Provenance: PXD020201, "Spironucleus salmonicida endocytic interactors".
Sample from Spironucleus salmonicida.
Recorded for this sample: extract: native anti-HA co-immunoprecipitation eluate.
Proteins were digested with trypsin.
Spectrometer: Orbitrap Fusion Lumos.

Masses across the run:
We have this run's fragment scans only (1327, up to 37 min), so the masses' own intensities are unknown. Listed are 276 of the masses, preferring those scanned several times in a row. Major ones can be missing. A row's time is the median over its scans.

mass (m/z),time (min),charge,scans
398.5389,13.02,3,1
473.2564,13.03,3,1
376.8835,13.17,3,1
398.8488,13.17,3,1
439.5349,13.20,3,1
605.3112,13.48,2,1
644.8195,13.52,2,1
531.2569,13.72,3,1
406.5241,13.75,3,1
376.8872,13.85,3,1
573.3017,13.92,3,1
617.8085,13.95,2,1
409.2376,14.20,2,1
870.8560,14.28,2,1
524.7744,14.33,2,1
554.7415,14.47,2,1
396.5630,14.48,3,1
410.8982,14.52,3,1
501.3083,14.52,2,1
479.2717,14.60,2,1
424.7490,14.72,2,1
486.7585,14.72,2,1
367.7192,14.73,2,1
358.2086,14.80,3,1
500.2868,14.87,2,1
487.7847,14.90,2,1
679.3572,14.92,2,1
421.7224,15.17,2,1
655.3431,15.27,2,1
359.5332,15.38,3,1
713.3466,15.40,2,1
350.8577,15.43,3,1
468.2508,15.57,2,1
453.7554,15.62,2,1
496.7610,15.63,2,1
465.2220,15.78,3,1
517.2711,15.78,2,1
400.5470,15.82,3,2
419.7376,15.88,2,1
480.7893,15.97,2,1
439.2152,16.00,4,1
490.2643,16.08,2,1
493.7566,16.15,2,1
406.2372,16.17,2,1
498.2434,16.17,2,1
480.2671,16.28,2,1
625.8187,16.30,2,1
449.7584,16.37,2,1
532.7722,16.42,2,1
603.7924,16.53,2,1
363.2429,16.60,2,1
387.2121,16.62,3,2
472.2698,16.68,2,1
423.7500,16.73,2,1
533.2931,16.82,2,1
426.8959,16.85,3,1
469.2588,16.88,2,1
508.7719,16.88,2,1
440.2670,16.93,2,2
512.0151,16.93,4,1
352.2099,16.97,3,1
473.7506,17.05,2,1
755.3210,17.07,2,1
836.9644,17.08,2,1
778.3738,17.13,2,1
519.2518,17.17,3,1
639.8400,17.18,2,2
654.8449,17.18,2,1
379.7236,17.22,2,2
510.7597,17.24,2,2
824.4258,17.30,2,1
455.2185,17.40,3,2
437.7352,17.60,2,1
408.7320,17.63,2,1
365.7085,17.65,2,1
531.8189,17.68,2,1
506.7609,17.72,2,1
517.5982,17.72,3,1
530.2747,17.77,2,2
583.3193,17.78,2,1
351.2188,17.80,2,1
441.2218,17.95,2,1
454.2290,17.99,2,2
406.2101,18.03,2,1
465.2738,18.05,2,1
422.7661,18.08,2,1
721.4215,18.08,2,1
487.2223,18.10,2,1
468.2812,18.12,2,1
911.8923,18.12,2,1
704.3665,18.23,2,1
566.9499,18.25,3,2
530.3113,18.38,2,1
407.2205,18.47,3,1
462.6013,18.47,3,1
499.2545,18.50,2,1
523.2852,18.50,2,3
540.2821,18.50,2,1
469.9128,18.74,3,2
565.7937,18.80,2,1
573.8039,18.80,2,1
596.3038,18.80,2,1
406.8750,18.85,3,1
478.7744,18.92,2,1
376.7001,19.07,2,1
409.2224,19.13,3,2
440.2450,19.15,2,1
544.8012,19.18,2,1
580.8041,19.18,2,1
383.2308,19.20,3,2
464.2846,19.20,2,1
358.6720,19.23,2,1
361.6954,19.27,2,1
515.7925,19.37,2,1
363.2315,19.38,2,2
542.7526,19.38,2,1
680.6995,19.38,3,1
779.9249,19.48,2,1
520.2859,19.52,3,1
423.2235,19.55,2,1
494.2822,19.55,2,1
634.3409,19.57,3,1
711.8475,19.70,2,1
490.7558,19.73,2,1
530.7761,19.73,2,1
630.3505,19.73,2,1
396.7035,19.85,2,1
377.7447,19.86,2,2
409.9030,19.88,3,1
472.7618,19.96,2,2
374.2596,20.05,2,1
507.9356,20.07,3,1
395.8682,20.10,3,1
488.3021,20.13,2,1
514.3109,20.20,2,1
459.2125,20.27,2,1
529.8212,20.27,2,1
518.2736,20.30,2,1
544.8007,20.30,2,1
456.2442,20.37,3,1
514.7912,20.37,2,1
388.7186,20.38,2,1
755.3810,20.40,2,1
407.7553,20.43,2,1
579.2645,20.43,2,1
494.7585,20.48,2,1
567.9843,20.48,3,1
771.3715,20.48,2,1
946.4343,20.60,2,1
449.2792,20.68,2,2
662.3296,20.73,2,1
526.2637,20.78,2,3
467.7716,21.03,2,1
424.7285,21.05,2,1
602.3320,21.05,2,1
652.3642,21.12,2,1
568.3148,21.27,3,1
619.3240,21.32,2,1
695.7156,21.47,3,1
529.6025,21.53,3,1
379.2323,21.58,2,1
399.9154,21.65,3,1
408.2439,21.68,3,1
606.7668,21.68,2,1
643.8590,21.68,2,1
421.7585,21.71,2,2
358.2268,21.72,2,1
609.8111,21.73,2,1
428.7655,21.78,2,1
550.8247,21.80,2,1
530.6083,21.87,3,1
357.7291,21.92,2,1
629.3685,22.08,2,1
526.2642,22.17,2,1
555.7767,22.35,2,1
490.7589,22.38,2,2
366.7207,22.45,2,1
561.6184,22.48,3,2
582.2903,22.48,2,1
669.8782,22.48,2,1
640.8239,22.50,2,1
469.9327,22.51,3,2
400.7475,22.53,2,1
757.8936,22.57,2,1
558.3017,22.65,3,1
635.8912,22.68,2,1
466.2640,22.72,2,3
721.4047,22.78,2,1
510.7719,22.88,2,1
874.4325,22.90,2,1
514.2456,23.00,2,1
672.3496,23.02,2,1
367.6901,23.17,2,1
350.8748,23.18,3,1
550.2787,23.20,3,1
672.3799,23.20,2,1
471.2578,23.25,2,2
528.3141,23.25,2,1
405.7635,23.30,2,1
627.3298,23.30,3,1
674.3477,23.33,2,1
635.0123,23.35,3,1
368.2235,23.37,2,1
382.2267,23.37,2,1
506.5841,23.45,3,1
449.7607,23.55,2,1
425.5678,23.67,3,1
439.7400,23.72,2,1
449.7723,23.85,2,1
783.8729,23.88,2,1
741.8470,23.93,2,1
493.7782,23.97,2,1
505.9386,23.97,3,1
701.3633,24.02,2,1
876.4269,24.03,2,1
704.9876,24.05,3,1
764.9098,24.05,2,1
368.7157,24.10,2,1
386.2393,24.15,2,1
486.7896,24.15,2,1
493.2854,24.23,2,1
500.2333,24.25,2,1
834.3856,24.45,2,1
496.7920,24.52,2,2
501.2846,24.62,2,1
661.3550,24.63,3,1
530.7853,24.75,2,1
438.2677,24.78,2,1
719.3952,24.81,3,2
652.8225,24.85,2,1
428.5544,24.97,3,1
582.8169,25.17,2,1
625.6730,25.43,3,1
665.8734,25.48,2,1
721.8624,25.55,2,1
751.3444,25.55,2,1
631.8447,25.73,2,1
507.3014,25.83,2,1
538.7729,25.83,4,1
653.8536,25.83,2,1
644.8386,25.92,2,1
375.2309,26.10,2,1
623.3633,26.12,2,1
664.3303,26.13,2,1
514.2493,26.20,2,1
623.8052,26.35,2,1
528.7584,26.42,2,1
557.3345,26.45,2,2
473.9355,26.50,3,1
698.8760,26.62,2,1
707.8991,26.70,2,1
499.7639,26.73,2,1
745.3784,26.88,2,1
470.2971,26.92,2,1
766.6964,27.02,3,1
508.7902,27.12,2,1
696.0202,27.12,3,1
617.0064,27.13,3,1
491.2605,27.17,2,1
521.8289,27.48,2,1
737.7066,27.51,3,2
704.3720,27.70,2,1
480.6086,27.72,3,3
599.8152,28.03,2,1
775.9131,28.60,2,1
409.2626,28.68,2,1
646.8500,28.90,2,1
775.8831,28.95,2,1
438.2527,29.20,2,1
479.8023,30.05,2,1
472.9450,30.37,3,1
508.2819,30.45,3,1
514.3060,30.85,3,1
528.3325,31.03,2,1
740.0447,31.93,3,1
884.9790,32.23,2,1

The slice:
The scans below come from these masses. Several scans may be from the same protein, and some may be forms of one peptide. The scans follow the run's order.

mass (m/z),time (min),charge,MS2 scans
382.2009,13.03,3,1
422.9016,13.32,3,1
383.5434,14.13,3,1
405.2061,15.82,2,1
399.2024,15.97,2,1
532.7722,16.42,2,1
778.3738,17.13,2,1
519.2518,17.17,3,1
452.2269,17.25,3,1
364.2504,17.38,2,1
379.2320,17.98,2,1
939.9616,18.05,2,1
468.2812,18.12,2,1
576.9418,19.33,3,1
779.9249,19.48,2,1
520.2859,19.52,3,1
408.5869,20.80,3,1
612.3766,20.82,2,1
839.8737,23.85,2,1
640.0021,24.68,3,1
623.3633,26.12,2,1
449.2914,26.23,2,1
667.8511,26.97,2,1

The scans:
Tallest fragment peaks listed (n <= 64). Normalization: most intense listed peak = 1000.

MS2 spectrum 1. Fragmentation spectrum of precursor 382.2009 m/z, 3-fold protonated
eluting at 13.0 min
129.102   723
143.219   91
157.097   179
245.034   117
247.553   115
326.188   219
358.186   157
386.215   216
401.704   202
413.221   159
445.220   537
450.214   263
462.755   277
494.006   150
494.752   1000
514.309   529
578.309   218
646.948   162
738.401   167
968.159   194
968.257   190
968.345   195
Fragment assignments: 450.214: y3 | 578.309: y4 | 358.186: y5(2+) | 401.704: y6(2+) | 445.220: y7(2+) | 494.752: y8(2+) | 157.097: b2 | 386.215: y3-CH4SO | 514.309: y4-CH4SO | 326.188: y5-CH4SO(2+) | 738.401: y6-CH4SO | 413.221: y7-CH4SO(2+) | 462.755: y8-CH4SO(2+) | 129.102: a2
Peptide: GVVSSHKM[+15.9949]QR (0.99)

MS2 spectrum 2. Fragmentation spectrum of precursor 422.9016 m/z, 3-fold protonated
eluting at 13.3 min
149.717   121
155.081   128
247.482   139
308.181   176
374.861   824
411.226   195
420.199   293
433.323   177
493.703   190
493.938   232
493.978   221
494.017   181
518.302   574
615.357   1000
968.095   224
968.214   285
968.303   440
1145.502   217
Fragment assignments: 518.302: y4 | 615.357: y5 | 308.181: y5(2+) | 420.199: b4-H2O
Peptide: QATHLTPTNRK (0.60)

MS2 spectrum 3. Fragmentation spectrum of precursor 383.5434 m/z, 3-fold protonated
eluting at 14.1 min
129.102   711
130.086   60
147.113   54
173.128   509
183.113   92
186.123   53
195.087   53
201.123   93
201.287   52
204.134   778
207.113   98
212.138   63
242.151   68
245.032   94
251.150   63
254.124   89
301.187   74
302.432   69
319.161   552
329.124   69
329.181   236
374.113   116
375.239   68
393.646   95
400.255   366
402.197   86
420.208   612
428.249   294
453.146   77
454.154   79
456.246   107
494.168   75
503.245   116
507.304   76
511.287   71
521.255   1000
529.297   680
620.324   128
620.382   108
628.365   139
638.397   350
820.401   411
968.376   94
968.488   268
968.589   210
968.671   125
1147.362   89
Fragment assignments: 147.113: y1 | 204.134: y2 | 319.161: y3 | 420.208: y4 | 521.255: y5 | 620.324: y6 | 820.401: y8 | 201.123: b2 | 400.255: b4 | 529.297: b5 | 628.365: b6 | 129.102: y1-H2O | 130.086: y1-NH3 | 186.123: y2-H2O | 402.197: y4-H2O | 503.245: y5-H2O | 183.113: b2-H2O | 511.287: b5-H2O | 173.128: a2 | 329.181: internal-KAE | 428.249: internal-VKAE
Peptide: TVKAEVTTDGK (0.99)

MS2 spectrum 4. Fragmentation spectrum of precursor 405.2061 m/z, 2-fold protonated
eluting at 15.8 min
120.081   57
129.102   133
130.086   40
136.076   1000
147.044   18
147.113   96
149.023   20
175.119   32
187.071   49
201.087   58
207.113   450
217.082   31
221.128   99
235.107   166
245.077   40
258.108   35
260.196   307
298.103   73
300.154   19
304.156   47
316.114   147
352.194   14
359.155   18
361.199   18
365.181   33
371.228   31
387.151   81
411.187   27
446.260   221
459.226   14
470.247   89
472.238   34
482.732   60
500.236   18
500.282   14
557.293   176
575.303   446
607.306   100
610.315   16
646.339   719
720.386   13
Fragment assignments: 147.113: y1 | 260.196: y2 | 446.260: y4 | 575.303: y5 | 646.339: y6 | 235.107: b2 | 129.102: y1-H2O | 130.086: y1-NH3 | 371.228: y3-H2O | 557.293: y5-H2O | 207.113: a2 | 187.071: internal-EG | 201.087: internal-AE | 258.108: internal-AEG | 298.103: internal-EGE-H2O | 300.154: internal-GEL | 316.114: internal-EGE | 387.151: internal-AEGE | 136.076: imm(Y)
Peptide: YAEGELK (0.99)

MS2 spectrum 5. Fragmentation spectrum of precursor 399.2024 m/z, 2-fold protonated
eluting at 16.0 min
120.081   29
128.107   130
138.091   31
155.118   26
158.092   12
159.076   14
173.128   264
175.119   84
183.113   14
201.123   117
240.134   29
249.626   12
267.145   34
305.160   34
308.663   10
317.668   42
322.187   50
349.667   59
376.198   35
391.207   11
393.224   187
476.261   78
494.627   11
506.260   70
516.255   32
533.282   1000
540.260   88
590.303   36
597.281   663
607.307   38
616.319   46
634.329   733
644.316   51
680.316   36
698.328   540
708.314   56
Fragment assignments: 175.119: y1 | 322.187: y2 | 393.224: y3 | 540.260: y4 | 597.281: y5 | 698.328: y6 | 349.667: y6(2+) | 201.123: b2 | 158.092: y1-NH3 | 305.160: y2-NH3 | 376.198: y3-NH3 | 476.261: y4-CH4SO | 533.282: y5-CH4SO | 634.329: y6-CH4SO | 680.316: y6-H2O | 317.668: y6-CH4SO(2+) | 183.113: b2-H2O | 240.134: b3-H2O | 173.128: a2 | 159.076: internal-TG | 120.081: imm(F)
Peptide: VTGM[+15.9949]AFR (0.99)

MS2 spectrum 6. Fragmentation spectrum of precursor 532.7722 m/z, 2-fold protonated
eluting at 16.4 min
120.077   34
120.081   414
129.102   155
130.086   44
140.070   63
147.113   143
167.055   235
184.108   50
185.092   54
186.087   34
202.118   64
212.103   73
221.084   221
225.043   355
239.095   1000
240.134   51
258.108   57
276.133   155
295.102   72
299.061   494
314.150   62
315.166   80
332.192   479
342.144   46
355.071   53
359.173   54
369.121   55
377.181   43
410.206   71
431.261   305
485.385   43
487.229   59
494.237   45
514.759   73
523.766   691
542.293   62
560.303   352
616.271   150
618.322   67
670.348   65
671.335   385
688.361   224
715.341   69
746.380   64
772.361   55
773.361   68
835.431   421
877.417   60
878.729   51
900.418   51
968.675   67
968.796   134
Fragment assignments: 147.113: y1 | 332.192: y3 | 431.261: y4 | 560.303: y5 | 688.361: y6 | 835.431: y7 | 377.181: b3 | 129.102: y1-H2O | 130.086: y1-NH3 | 315.166: y3-NH3 | 542.293: y5-H2O | 670.348: y6-H2O | 671.335: y6-NH3 | 212.103: b2-H2O | 359.173: b3-H2O | 487.229: b4-H2O | 616.271: b5-H2O | 715.341: b6-H2O | 772.361: b7-H2O | 900.418: b8-H2O | 202.118: a2 | 523.766: prec-H2O(2+) | 186.087: internal-GQ | 258.108: internal-QE | 276.133: internal-FQ | 120.081: imm(F)
Peptide: QTFQEVGQK (0.99)

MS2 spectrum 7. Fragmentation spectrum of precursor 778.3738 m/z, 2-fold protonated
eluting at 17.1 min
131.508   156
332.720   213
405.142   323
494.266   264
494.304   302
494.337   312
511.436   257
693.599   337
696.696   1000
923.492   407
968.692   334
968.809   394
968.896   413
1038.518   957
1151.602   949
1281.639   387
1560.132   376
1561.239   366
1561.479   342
Fragment assignments: 923.492: y9 | 1038.518: y10 | 1151.602: y11 | 405.142: b3
Peptide: M[+15.9949]QELDGTANKTFGK (0.60)

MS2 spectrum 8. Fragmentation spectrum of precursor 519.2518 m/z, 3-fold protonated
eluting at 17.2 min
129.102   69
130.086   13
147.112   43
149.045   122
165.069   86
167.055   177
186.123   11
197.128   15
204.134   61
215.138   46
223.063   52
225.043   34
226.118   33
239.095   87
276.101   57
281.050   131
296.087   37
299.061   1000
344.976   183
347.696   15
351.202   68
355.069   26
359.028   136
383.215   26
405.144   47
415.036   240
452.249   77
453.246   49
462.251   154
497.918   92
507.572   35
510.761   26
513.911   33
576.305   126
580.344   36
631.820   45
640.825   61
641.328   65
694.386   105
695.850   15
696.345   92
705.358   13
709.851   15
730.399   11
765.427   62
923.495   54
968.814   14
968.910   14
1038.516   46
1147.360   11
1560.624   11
Fragment assignments: 147.112: y1 | 204.134: y2 | 351.202: y3 | 452.249: y4 | 580.344: y5 | 694.386: y6 | 347.696: y6(2+) | 765.427: y7 | 383.215: y7(2+) | 923.495: y9 | 462.251: y9(2+) | 1038.516: y10 | 576.305: y11(2+) | 640.825: y12(2+) | 276.101: b2 | 405.144: b3 | 129.102: y1-H2O | 130.086: y1-NH3 | 186.123: y2-H2O | 453.246: y9-H2O(2+) | 510.761: y10-H2O(2+) | 631.820: y12-H2O(2+) | 695.850: y13-H2O(2+) | 696.345: y13-NH3(2+) | 497.918: prec-CH4SO(3+) | 641.328: y12(2+) 13C
Peptide: M[+15.9949]QELDGTANKTFGK (0.99)

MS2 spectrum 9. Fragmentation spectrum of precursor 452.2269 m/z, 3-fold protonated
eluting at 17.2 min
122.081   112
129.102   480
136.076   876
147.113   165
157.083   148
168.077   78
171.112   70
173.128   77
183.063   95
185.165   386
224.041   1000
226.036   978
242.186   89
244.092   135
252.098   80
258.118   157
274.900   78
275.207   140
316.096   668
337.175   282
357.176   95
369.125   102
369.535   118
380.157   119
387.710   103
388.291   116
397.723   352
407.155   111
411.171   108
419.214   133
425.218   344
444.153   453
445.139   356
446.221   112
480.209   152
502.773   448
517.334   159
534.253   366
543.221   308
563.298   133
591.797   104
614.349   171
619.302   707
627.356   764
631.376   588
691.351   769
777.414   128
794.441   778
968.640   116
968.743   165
Fragment assignments: 147.113: y1 | 275.207: y2 | 388.291: y3 | 517.334: y4 | 631.376: y5 | 794.441: y6 | 397.723: y6(2+) | 129.102: y1-H2O | 614.349: y5-NH3 | 777.414: y6-NH3 | 502.773: y8-H2O(2+) | 168.077: b2-H2O | 316.096: b3-NH3 | 444.153: b4-H2O | 445.139: b4-NH3 | 543.221: b5-H2O | 446.221: prec-H2O(3+) | 242.186: internal-LK | 244.092: internal-NE | 357.176: internal-NEL | 407.155: internal-YNE | 136.076: imm(Y)
Peptide: QGM[+15.9949]EVYNELKK (0.99)

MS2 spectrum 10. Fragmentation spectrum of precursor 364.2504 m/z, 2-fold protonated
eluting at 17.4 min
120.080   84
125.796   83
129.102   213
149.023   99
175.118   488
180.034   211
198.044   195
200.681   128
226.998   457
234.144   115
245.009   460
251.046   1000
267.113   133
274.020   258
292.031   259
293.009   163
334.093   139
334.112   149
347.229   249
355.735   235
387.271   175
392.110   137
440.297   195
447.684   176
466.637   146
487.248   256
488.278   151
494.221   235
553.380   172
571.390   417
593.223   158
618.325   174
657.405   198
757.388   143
Fragment assignments: no assignments
Peptide: no peptide assigned

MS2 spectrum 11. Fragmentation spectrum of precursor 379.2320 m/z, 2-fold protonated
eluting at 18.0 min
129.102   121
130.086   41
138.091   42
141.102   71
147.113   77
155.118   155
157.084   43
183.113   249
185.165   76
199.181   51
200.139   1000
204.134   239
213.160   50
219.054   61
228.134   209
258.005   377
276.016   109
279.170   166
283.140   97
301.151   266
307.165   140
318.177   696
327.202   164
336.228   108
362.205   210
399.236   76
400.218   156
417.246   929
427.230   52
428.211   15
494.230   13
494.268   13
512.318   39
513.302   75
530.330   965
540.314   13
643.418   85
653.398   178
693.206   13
Fragment assignments: 147.113: y1 | 204.134: y2 | 318.177: y3 | 417.246: y4 | 530.330: y5 | 643.418: y6 | 228.134: b2 | 129.102: y1-H2O | 130.086: y1-NH3 | 301.151: y3-NH3 | 399.236: y4-H2O | 400.218: y4-NH3 | 513.302: y5-NH3 | 200.139: a2 | 185.165: internal-IV-CO | 213.160: internal-IV | 327.202: internal-IVN
Peptide: NLIVNGK (0.99)

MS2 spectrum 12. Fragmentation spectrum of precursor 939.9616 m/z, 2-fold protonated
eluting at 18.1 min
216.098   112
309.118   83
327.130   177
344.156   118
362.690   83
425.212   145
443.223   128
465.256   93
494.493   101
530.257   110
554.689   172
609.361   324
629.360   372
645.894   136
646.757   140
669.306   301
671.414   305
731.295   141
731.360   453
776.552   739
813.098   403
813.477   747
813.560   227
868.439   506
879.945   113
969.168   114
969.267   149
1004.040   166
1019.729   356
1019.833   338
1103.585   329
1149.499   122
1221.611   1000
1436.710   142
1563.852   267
Fragment assignments: 629.360: y6 | 1221.611: y12 | 1436.710: y14 | 216.098: b2 | 344.156: b3 | 443.223: b4 | 530.257: b5 | 327.130: b3-NH3 | 425.212: b4-H2O
Peptide: QSQVSQPSASSYPTNVAK (0.90)

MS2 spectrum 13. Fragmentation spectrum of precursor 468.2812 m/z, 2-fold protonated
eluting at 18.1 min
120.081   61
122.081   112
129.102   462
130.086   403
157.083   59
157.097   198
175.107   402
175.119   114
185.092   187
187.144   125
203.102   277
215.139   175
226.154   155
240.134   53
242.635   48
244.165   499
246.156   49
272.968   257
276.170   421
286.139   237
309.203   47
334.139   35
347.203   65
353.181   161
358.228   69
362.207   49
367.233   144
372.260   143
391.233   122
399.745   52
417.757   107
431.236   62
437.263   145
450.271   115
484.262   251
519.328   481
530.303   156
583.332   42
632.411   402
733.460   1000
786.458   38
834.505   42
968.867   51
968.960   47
Fragment assignments: 244.165: y2 | 372.260: y3 | 519.328: y4 | 632.411: y5 | 733.460: y6 | 367.233: y6(2+) | 834.505: y7 | 417.757: y7(2+) | 203.102: b2 | 129.102: y1-H2O | 130.086: y1-NH3 | 226.154: y2-H2O | 358.228: y6-H2O(2+) | 185.092: b2-H2O | 286.139: b3-H2O | 175.107: a2 | 187.144: internal-TL-CO | 215.139: internal-TL | 276.170: internal-FK | 362.207: internal-TLF | 120.081: imm(F)
Peptide: TTTLFKPK (0.99)

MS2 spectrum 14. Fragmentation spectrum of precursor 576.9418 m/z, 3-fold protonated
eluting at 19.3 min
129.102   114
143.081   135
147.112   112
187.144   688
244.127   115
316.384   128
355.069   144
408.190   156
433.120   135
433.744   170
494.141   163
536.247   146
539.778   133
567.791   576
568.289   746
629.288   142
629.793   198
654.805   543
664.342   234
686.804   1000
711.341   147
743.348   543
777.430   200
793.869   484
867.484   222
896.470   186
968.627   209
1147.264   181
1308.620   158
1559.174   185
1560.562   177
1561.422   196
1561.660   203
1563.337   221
Fragment assignments: 147.112: y1 | 408.190: y3 | 536.247: y4 | 664.342: y5 | 777.430: y6 | 629.288: y10(2+) | 686.804: y11(2+) | 743.348: y12(2+) | 793.869: y13(2+) | 143.081: b2 | 244.127: b3 | 129.102: y1-H2O | 654.805: y11-CH4SO(2+) | 433.120: internal-DDSD | 629.793: y10(2+) 13C
Peptide: AATLDDSDYLKQNM[+15.9949]K (0.99)

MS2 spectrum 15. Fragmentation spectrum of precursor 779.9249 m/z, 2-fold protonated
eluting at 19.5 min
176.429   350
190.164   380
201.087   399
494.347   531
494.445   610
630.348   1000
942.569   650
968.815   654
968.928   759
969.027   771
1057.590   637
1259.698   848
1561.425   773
Fragment assignments: 942.569: y9 | 1057.590: y10 | 1259.698: y12 | 630.348: y12(2+) | 201.087: b2
Peptide: AEVTTDGKNLIVNGK (0.90)

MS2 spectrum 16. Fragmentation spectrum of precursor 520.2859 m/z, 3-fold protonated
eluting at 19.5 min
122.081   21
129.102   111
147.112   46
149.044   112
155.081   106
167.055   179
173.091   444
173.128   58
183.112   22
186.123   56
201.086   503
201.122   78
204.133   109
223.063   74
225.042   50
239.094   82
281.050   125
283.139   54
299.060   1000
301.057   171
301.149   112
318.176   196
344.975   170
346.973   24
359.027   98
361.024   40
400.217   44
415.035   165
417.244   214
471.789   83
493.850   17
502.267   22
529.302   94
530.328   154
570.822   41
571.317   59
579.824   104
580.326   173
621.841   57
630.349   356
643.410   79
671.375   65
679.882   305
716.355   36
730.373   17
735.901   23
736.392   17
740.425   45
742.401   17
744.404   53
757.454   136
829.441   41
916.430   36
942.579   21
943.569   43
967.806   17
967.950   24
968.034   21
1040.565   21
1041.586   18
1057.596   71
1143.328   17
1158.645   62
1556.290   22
The same neutral mass as scan 15, at another charge and at about the same time. Shared peaks include scan 15's b2, y10 and y12(2+).
Fragment assignments: 147.112: y1 | 204.133: y2 | 318.176: y3 | 417.244: y4 | 530.328: y5 | 643.410: y6 | 757.454: y7 | 471.789: y9(2+) | 1057.596: y10 | 529.302: y10(2+) | 1158.645: y11 | 579.824: y11(2+) | 630.349: y12(2+) | 679.882: y13(2+) | 744.404: y14(2+) | 201.086: b2 | 916.430: b9 | 129.102: y1-H2O | 186.123: y2-H2O | 301.149: y3-NH3 | 400.217: y4-NH3 | 740.425: y7-NH3 | 1040.565: y10-NH3 | 570.822: y11-H2O(2+) | 571.317: y11-NH3(2+) | 621.841: y12-NH3(2+) | 671.375: y13-NH3(2+) | 173.091: a2 | 173.128: internal-VT-CO | 183.112: internal-VT-H2O | 201.122: internal-VT
Peptide: AEVTTDGKNLIVNGK (0.99)

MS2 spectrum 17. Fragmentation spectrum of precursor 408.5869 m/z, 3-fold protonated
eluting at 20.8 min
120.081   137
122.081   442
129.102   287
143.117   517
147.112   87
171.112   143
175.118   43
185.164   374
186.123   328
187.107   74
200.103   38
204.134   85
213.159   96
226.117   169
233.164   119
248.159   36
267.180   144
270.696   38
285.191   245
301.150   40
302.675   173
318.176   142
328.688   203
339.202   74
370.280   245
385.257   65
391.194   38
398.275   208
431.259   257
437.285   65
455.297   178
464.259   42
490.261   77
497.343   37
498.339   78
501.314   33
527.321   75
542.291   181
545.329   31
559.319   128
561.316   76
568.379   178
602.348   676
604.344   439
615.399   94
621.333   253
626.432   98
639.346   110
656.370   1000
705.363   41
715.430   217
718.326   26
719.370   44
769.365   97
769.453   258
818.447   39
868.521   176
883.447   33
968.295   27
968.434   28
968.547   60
Fragment assignments: 147.112: y1 | 204.134: y2 | 318.176: y3 | 431.259: y4 | 559.319: y5 | 656.370: y6 | 328.688: y6(2+) | 769.453: y7 | 868.521: y8 | 527.321: y10(2+) | 171.112: b2 | 455.297: b5 | 568.379: b6 | 129.102: y1-H2O | 186.123: y2-H2O | 187.107: y2-NH3 | 301.150: y3-NH3 | 542.291: y5-NH3 | 639.346: y6-NH3 | 339.202: b4-NH3 | 437.285: b5-H2O | 143.117: a2 | 185.164: internal-VI-CO | 213.159: internal-VI | 226.117: internal-PQ | 285.191: internal-VGK | 398.275: internal-GKVI
Peptide: AVGKVIPQLNGK (0.99)

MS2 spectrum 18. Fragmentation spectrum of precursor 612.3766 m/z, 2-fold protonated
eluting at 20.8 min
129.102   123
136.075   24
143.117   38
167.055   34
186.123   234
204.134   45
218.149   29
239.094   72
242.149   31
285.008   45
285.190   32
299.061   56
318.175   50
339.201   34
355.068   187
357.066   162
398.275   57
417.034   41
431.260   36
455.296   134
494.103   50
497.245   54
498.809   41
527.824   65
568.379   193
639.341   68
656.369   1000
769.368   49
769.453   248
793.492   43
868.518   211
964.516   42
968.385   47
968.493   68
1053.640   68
Same neutral mass as scan 17, in a different charge state and at about the same time. Recurring here: scan 17's b5, b6, y2, y3, y4, y6, y7 and y8.
Fragment assignments: 204.134: y2 | 318.175: y3 | 431.260: y4 | 656.369: y6 | 769.453: y7 | 868.518: y8 | 498.809: y9(2+) | 1053.640: y10 | 455.296: b5 | 568.379: b6 | 793.492: b8 | 129.102: y1-H2O | 186.123: y2-H2O | 639.341: y6-NH3 | 339.201: b4-NH3 | 143.117: a2 | 242.149: internal-QL | 285.190: internal-VGK | 398.275: internal-GKVI
Peptide: AVGKVIPQLNGK (0.99)

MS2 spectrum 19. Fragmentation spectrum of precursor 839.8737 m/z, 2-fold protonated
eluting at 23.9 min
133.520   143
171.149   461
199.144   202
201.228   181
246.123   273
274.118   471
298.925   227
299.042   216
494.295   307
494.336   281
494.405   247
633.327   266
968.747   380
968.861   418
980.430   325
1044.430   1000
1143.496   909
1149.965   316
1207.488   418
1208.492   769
Fragment assignments: 1044.430: y9 | 1207.488: y10 | 199.144: b2 | 980.430: y9-CH4SO | 1143.496: y10-CH4SO | 171.149: a2
Peptide: VVSWYDNEM[+15.9949]GYATK (0.60)

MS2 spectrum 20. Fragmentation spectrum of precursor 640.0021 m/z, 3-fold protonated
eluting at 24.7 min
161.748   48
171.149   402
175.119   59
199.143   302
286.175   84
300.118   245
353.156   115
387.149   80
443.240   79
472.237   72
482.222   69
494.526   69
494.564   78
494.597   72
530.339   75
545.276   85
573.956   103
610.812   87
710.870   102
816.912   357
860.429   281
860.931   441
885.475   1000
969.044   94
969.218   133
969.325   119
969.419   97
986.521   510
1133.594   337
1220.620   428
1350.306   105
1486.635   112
Fragment assignments: 175.119: y1 | 530.339: y4 | 885.475: y7 | 443.240: y7(2+) | 986.521: y8 | 1133.594: y9 | 1220.620: y10 | 610.812: y10(2+) | 710.870: y12(2+) | 816.912: y14(2+) | 860.429: y15(2+) | 573.956: y15(3+) | 199.143: b2 | 286.175: b3 | 171.149: a2 | 300.118: internal-SPD | 387.149: internal-EEQ | 860.931: y15(2+) 13C
Peptide: VVSPDSLSFTPEEQVKR (0.99)

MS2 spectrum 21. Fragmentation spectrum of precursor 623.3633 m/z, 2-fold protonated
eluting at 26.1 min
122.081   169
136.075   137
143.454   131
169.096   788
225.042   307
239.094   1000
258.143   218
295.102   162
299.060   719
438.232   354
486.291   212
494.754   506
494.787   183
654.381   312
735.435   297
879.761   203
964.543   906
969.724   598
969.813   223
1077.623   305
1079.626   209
Fragment assignments: 438.232: y3 | 735.435: y6 | 964.543: y8 | 1077.623: y9 | 169.096: b2 | 258.143: y2-NH3 | 136.075: imm(Y)
Peptide: PALTQALIYQK (0.90)

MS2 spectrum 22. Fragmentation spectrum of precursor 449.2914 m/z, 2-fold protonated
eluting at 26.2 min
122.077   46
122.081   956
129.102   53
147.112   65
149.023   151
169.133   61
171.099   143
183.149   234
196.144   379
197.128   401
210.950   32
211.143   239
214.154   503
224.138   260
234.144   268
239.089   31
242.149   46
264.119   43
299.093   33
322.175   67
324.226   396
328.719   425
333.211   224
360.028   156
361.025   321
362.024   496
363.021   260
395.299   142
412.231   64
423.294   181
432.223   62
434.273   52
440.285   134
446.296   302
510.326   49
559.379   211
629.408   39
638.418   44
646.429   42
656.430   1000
Fragment assignments: 147.112: y1 | 234.144: y2 | 333.211: y3 | 446.296: y4 | 559.379: y5 | 656.430: y6 | 328.719: y6(2+) | 242.149: b2 | 129.102: y1-H2O | 638.418: y6-H2O | 224.138: b2-H2O | 322.175: b3-NH3 | 434.273: b4-H2O | 646.429: b6-H2O | 214.154: a2 | 440.285: prec-H2O(2+) | 183.149: internal-LP-CO | 211.143: internal-LP | 324.226: internal-LPI | 423.294: internal-PILV | 510.326: internal-PILVS
Peptide: QLPILVSK (0.99)

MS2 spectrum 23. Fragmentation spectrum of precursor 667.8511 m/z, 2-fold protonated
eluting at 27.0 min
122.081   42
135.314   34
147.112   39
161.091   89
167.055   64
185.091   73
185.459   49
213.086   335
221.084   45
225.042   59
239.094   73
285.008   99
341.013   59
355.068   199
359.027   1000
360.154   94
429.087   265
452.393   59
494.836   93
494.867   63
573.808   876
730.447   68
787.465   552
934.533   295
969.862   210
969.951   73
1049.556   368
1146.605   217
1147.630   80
Fragment assignments: 147.112: y1 | 730.447: y7 | 787.465: y8 | 934.533: y9 | 1049.556: y10 | 1146.605: y11 | 573.808: y11(2+) | 161.091: a2 | 185.091: internal-SP | 213.086: internal-PD | 360.154: internal-PDF
Peptide: TSPDFGSLQAAIK (0.99)

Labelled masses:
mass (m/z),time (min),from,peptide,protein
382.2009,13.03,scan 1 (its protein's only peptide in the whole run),GVVSSHKM[+15.9949]QR,Small ribosomal subunit protein uS17 (V6LN95) (rests on one peptide)
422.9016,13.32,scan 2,QATHLTPTNRK (uncertain),"Leucine rich repeat protein (V6LJ32), if the peptide is right"
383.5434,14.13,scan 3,TVKAEVTTDGK,Glyceraldehyde-3-phosphate dehydrogenase (V6LPQ9)
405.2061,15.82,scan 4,YAEGELK,Glyceraldehyde-3-phosphate dehydrogenase (V6LPQ9)
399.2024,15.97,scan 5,VTGM[+15.9949]AFR,Glyceraldehyde-3-phosphate dehydrogenase (V6LPQ9)
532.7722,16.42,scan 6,QTFQEVGQK,RhoGAP domain-containing protein (V6LNK3)
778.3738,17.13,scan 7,M[+15.9949]QELDGTANKTFGK (uncertain),"phosphopyruvate hydratase (V6LEX0), if the peptide is right"
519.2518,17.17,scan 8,M[+15.9949]QELDGTANKTFGK,phosphopyruvate hydratase (V6LEX0)
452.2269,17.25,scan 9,QGM[+15.9949]EVYNELKK,phosphopyruvate hydratase (V6LEX0)
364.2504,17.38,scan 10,no label,-
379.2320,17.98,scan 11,NLIVNGK,Glyceraldehyde-3-phosphate dehydrogenase (V6LPQ9)
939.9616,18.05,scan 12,QSQVSQPSASSYPTNVAK,Leucine rich repeat protein (V6LJ32)
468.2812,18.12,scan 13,TTTLFKPK,RhoGAP domain-containing protein (V6LNK3)
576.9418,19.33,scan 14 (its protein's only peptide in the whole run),AATLDDSDYLKQNM[+15.9949]K,Ankyrin repeat-containing protein (V6LT80) (rests on one peptide)
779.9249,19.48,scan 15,AEVTTDGKNLIVNGK,Glyceraldehyde-3-phosphate dehydrogenase (V6LPQ9)
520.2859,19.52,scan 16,AEVTTDGKNLIVNGK,Glyceraldehyde-3-phosphate dehydrogenase (V6LPQ9)
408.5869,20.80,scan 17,AVGKVIPQLNGK,Glyceraldehyde-3-phosphate dehydrogenase (V6LPQ9)
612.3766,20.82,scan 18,AVGKVIPQLNGK,Glyceraldehyde-3-phosphate dehydrogenase (V6LPQ9)
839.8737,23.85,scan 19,VVSWYDNEM[+15.9949]GYATK (uncertain),"Glyceraldehyde-3-phosphate dehydrogenase (V6LPQ9), if the peptide is right"
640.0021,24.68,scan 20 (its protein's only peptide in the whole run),VVSPDSLSFTPEEQVKR,Chromatin associated protein KTI12 (V6LML2) (rests on one peptide)
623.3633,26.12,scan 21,PALTQALIYQK,Leucine rich repeat protein (V6LJ32)
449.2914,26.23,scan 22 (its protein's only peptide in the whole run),QLPILVSK,tRNA (guanine(46)-N(7))-methyltransferase (V6M369) (rests on one peptide)
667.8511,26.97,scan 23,TSPDFGSLQAAIK,RhoGAP domain-containing protein (V6LNK3)

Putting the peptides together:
- Scans 3, 4, 5, 11, 15, 16, 17 and 18: 6 peptides of Glyceraldehyde-3-phosphate dehydrogenase (SS50377_13399, V6LPQ9). These scans cover residues 53-70, 213-231 and 262-268 of its 332 residues. Scan 19 may belong here too.
- Scans 6, 13 and 23: 3 peptides of RhoGAP domain-containing protein (SS50377_13848, V6LNK3). These scans cover residues 38-46, 67-74 and 118-130 of its 279 residues.
- Scans 8 and 9: 2 peptides of phosphopyruvate hydratase (SS50377_18523, V6LEX0). These scans cover residues 93-106 and 185-195 of its 435 residues. Scan 7 may belong here too.
- Scans 12 and 21: 2 peptides of Leucine rich repeat protein (SS50377_15586, V6LJ32). These scans cover residues 2-12 and 148-165 of its 259 residues. Scan 2 may belong here too.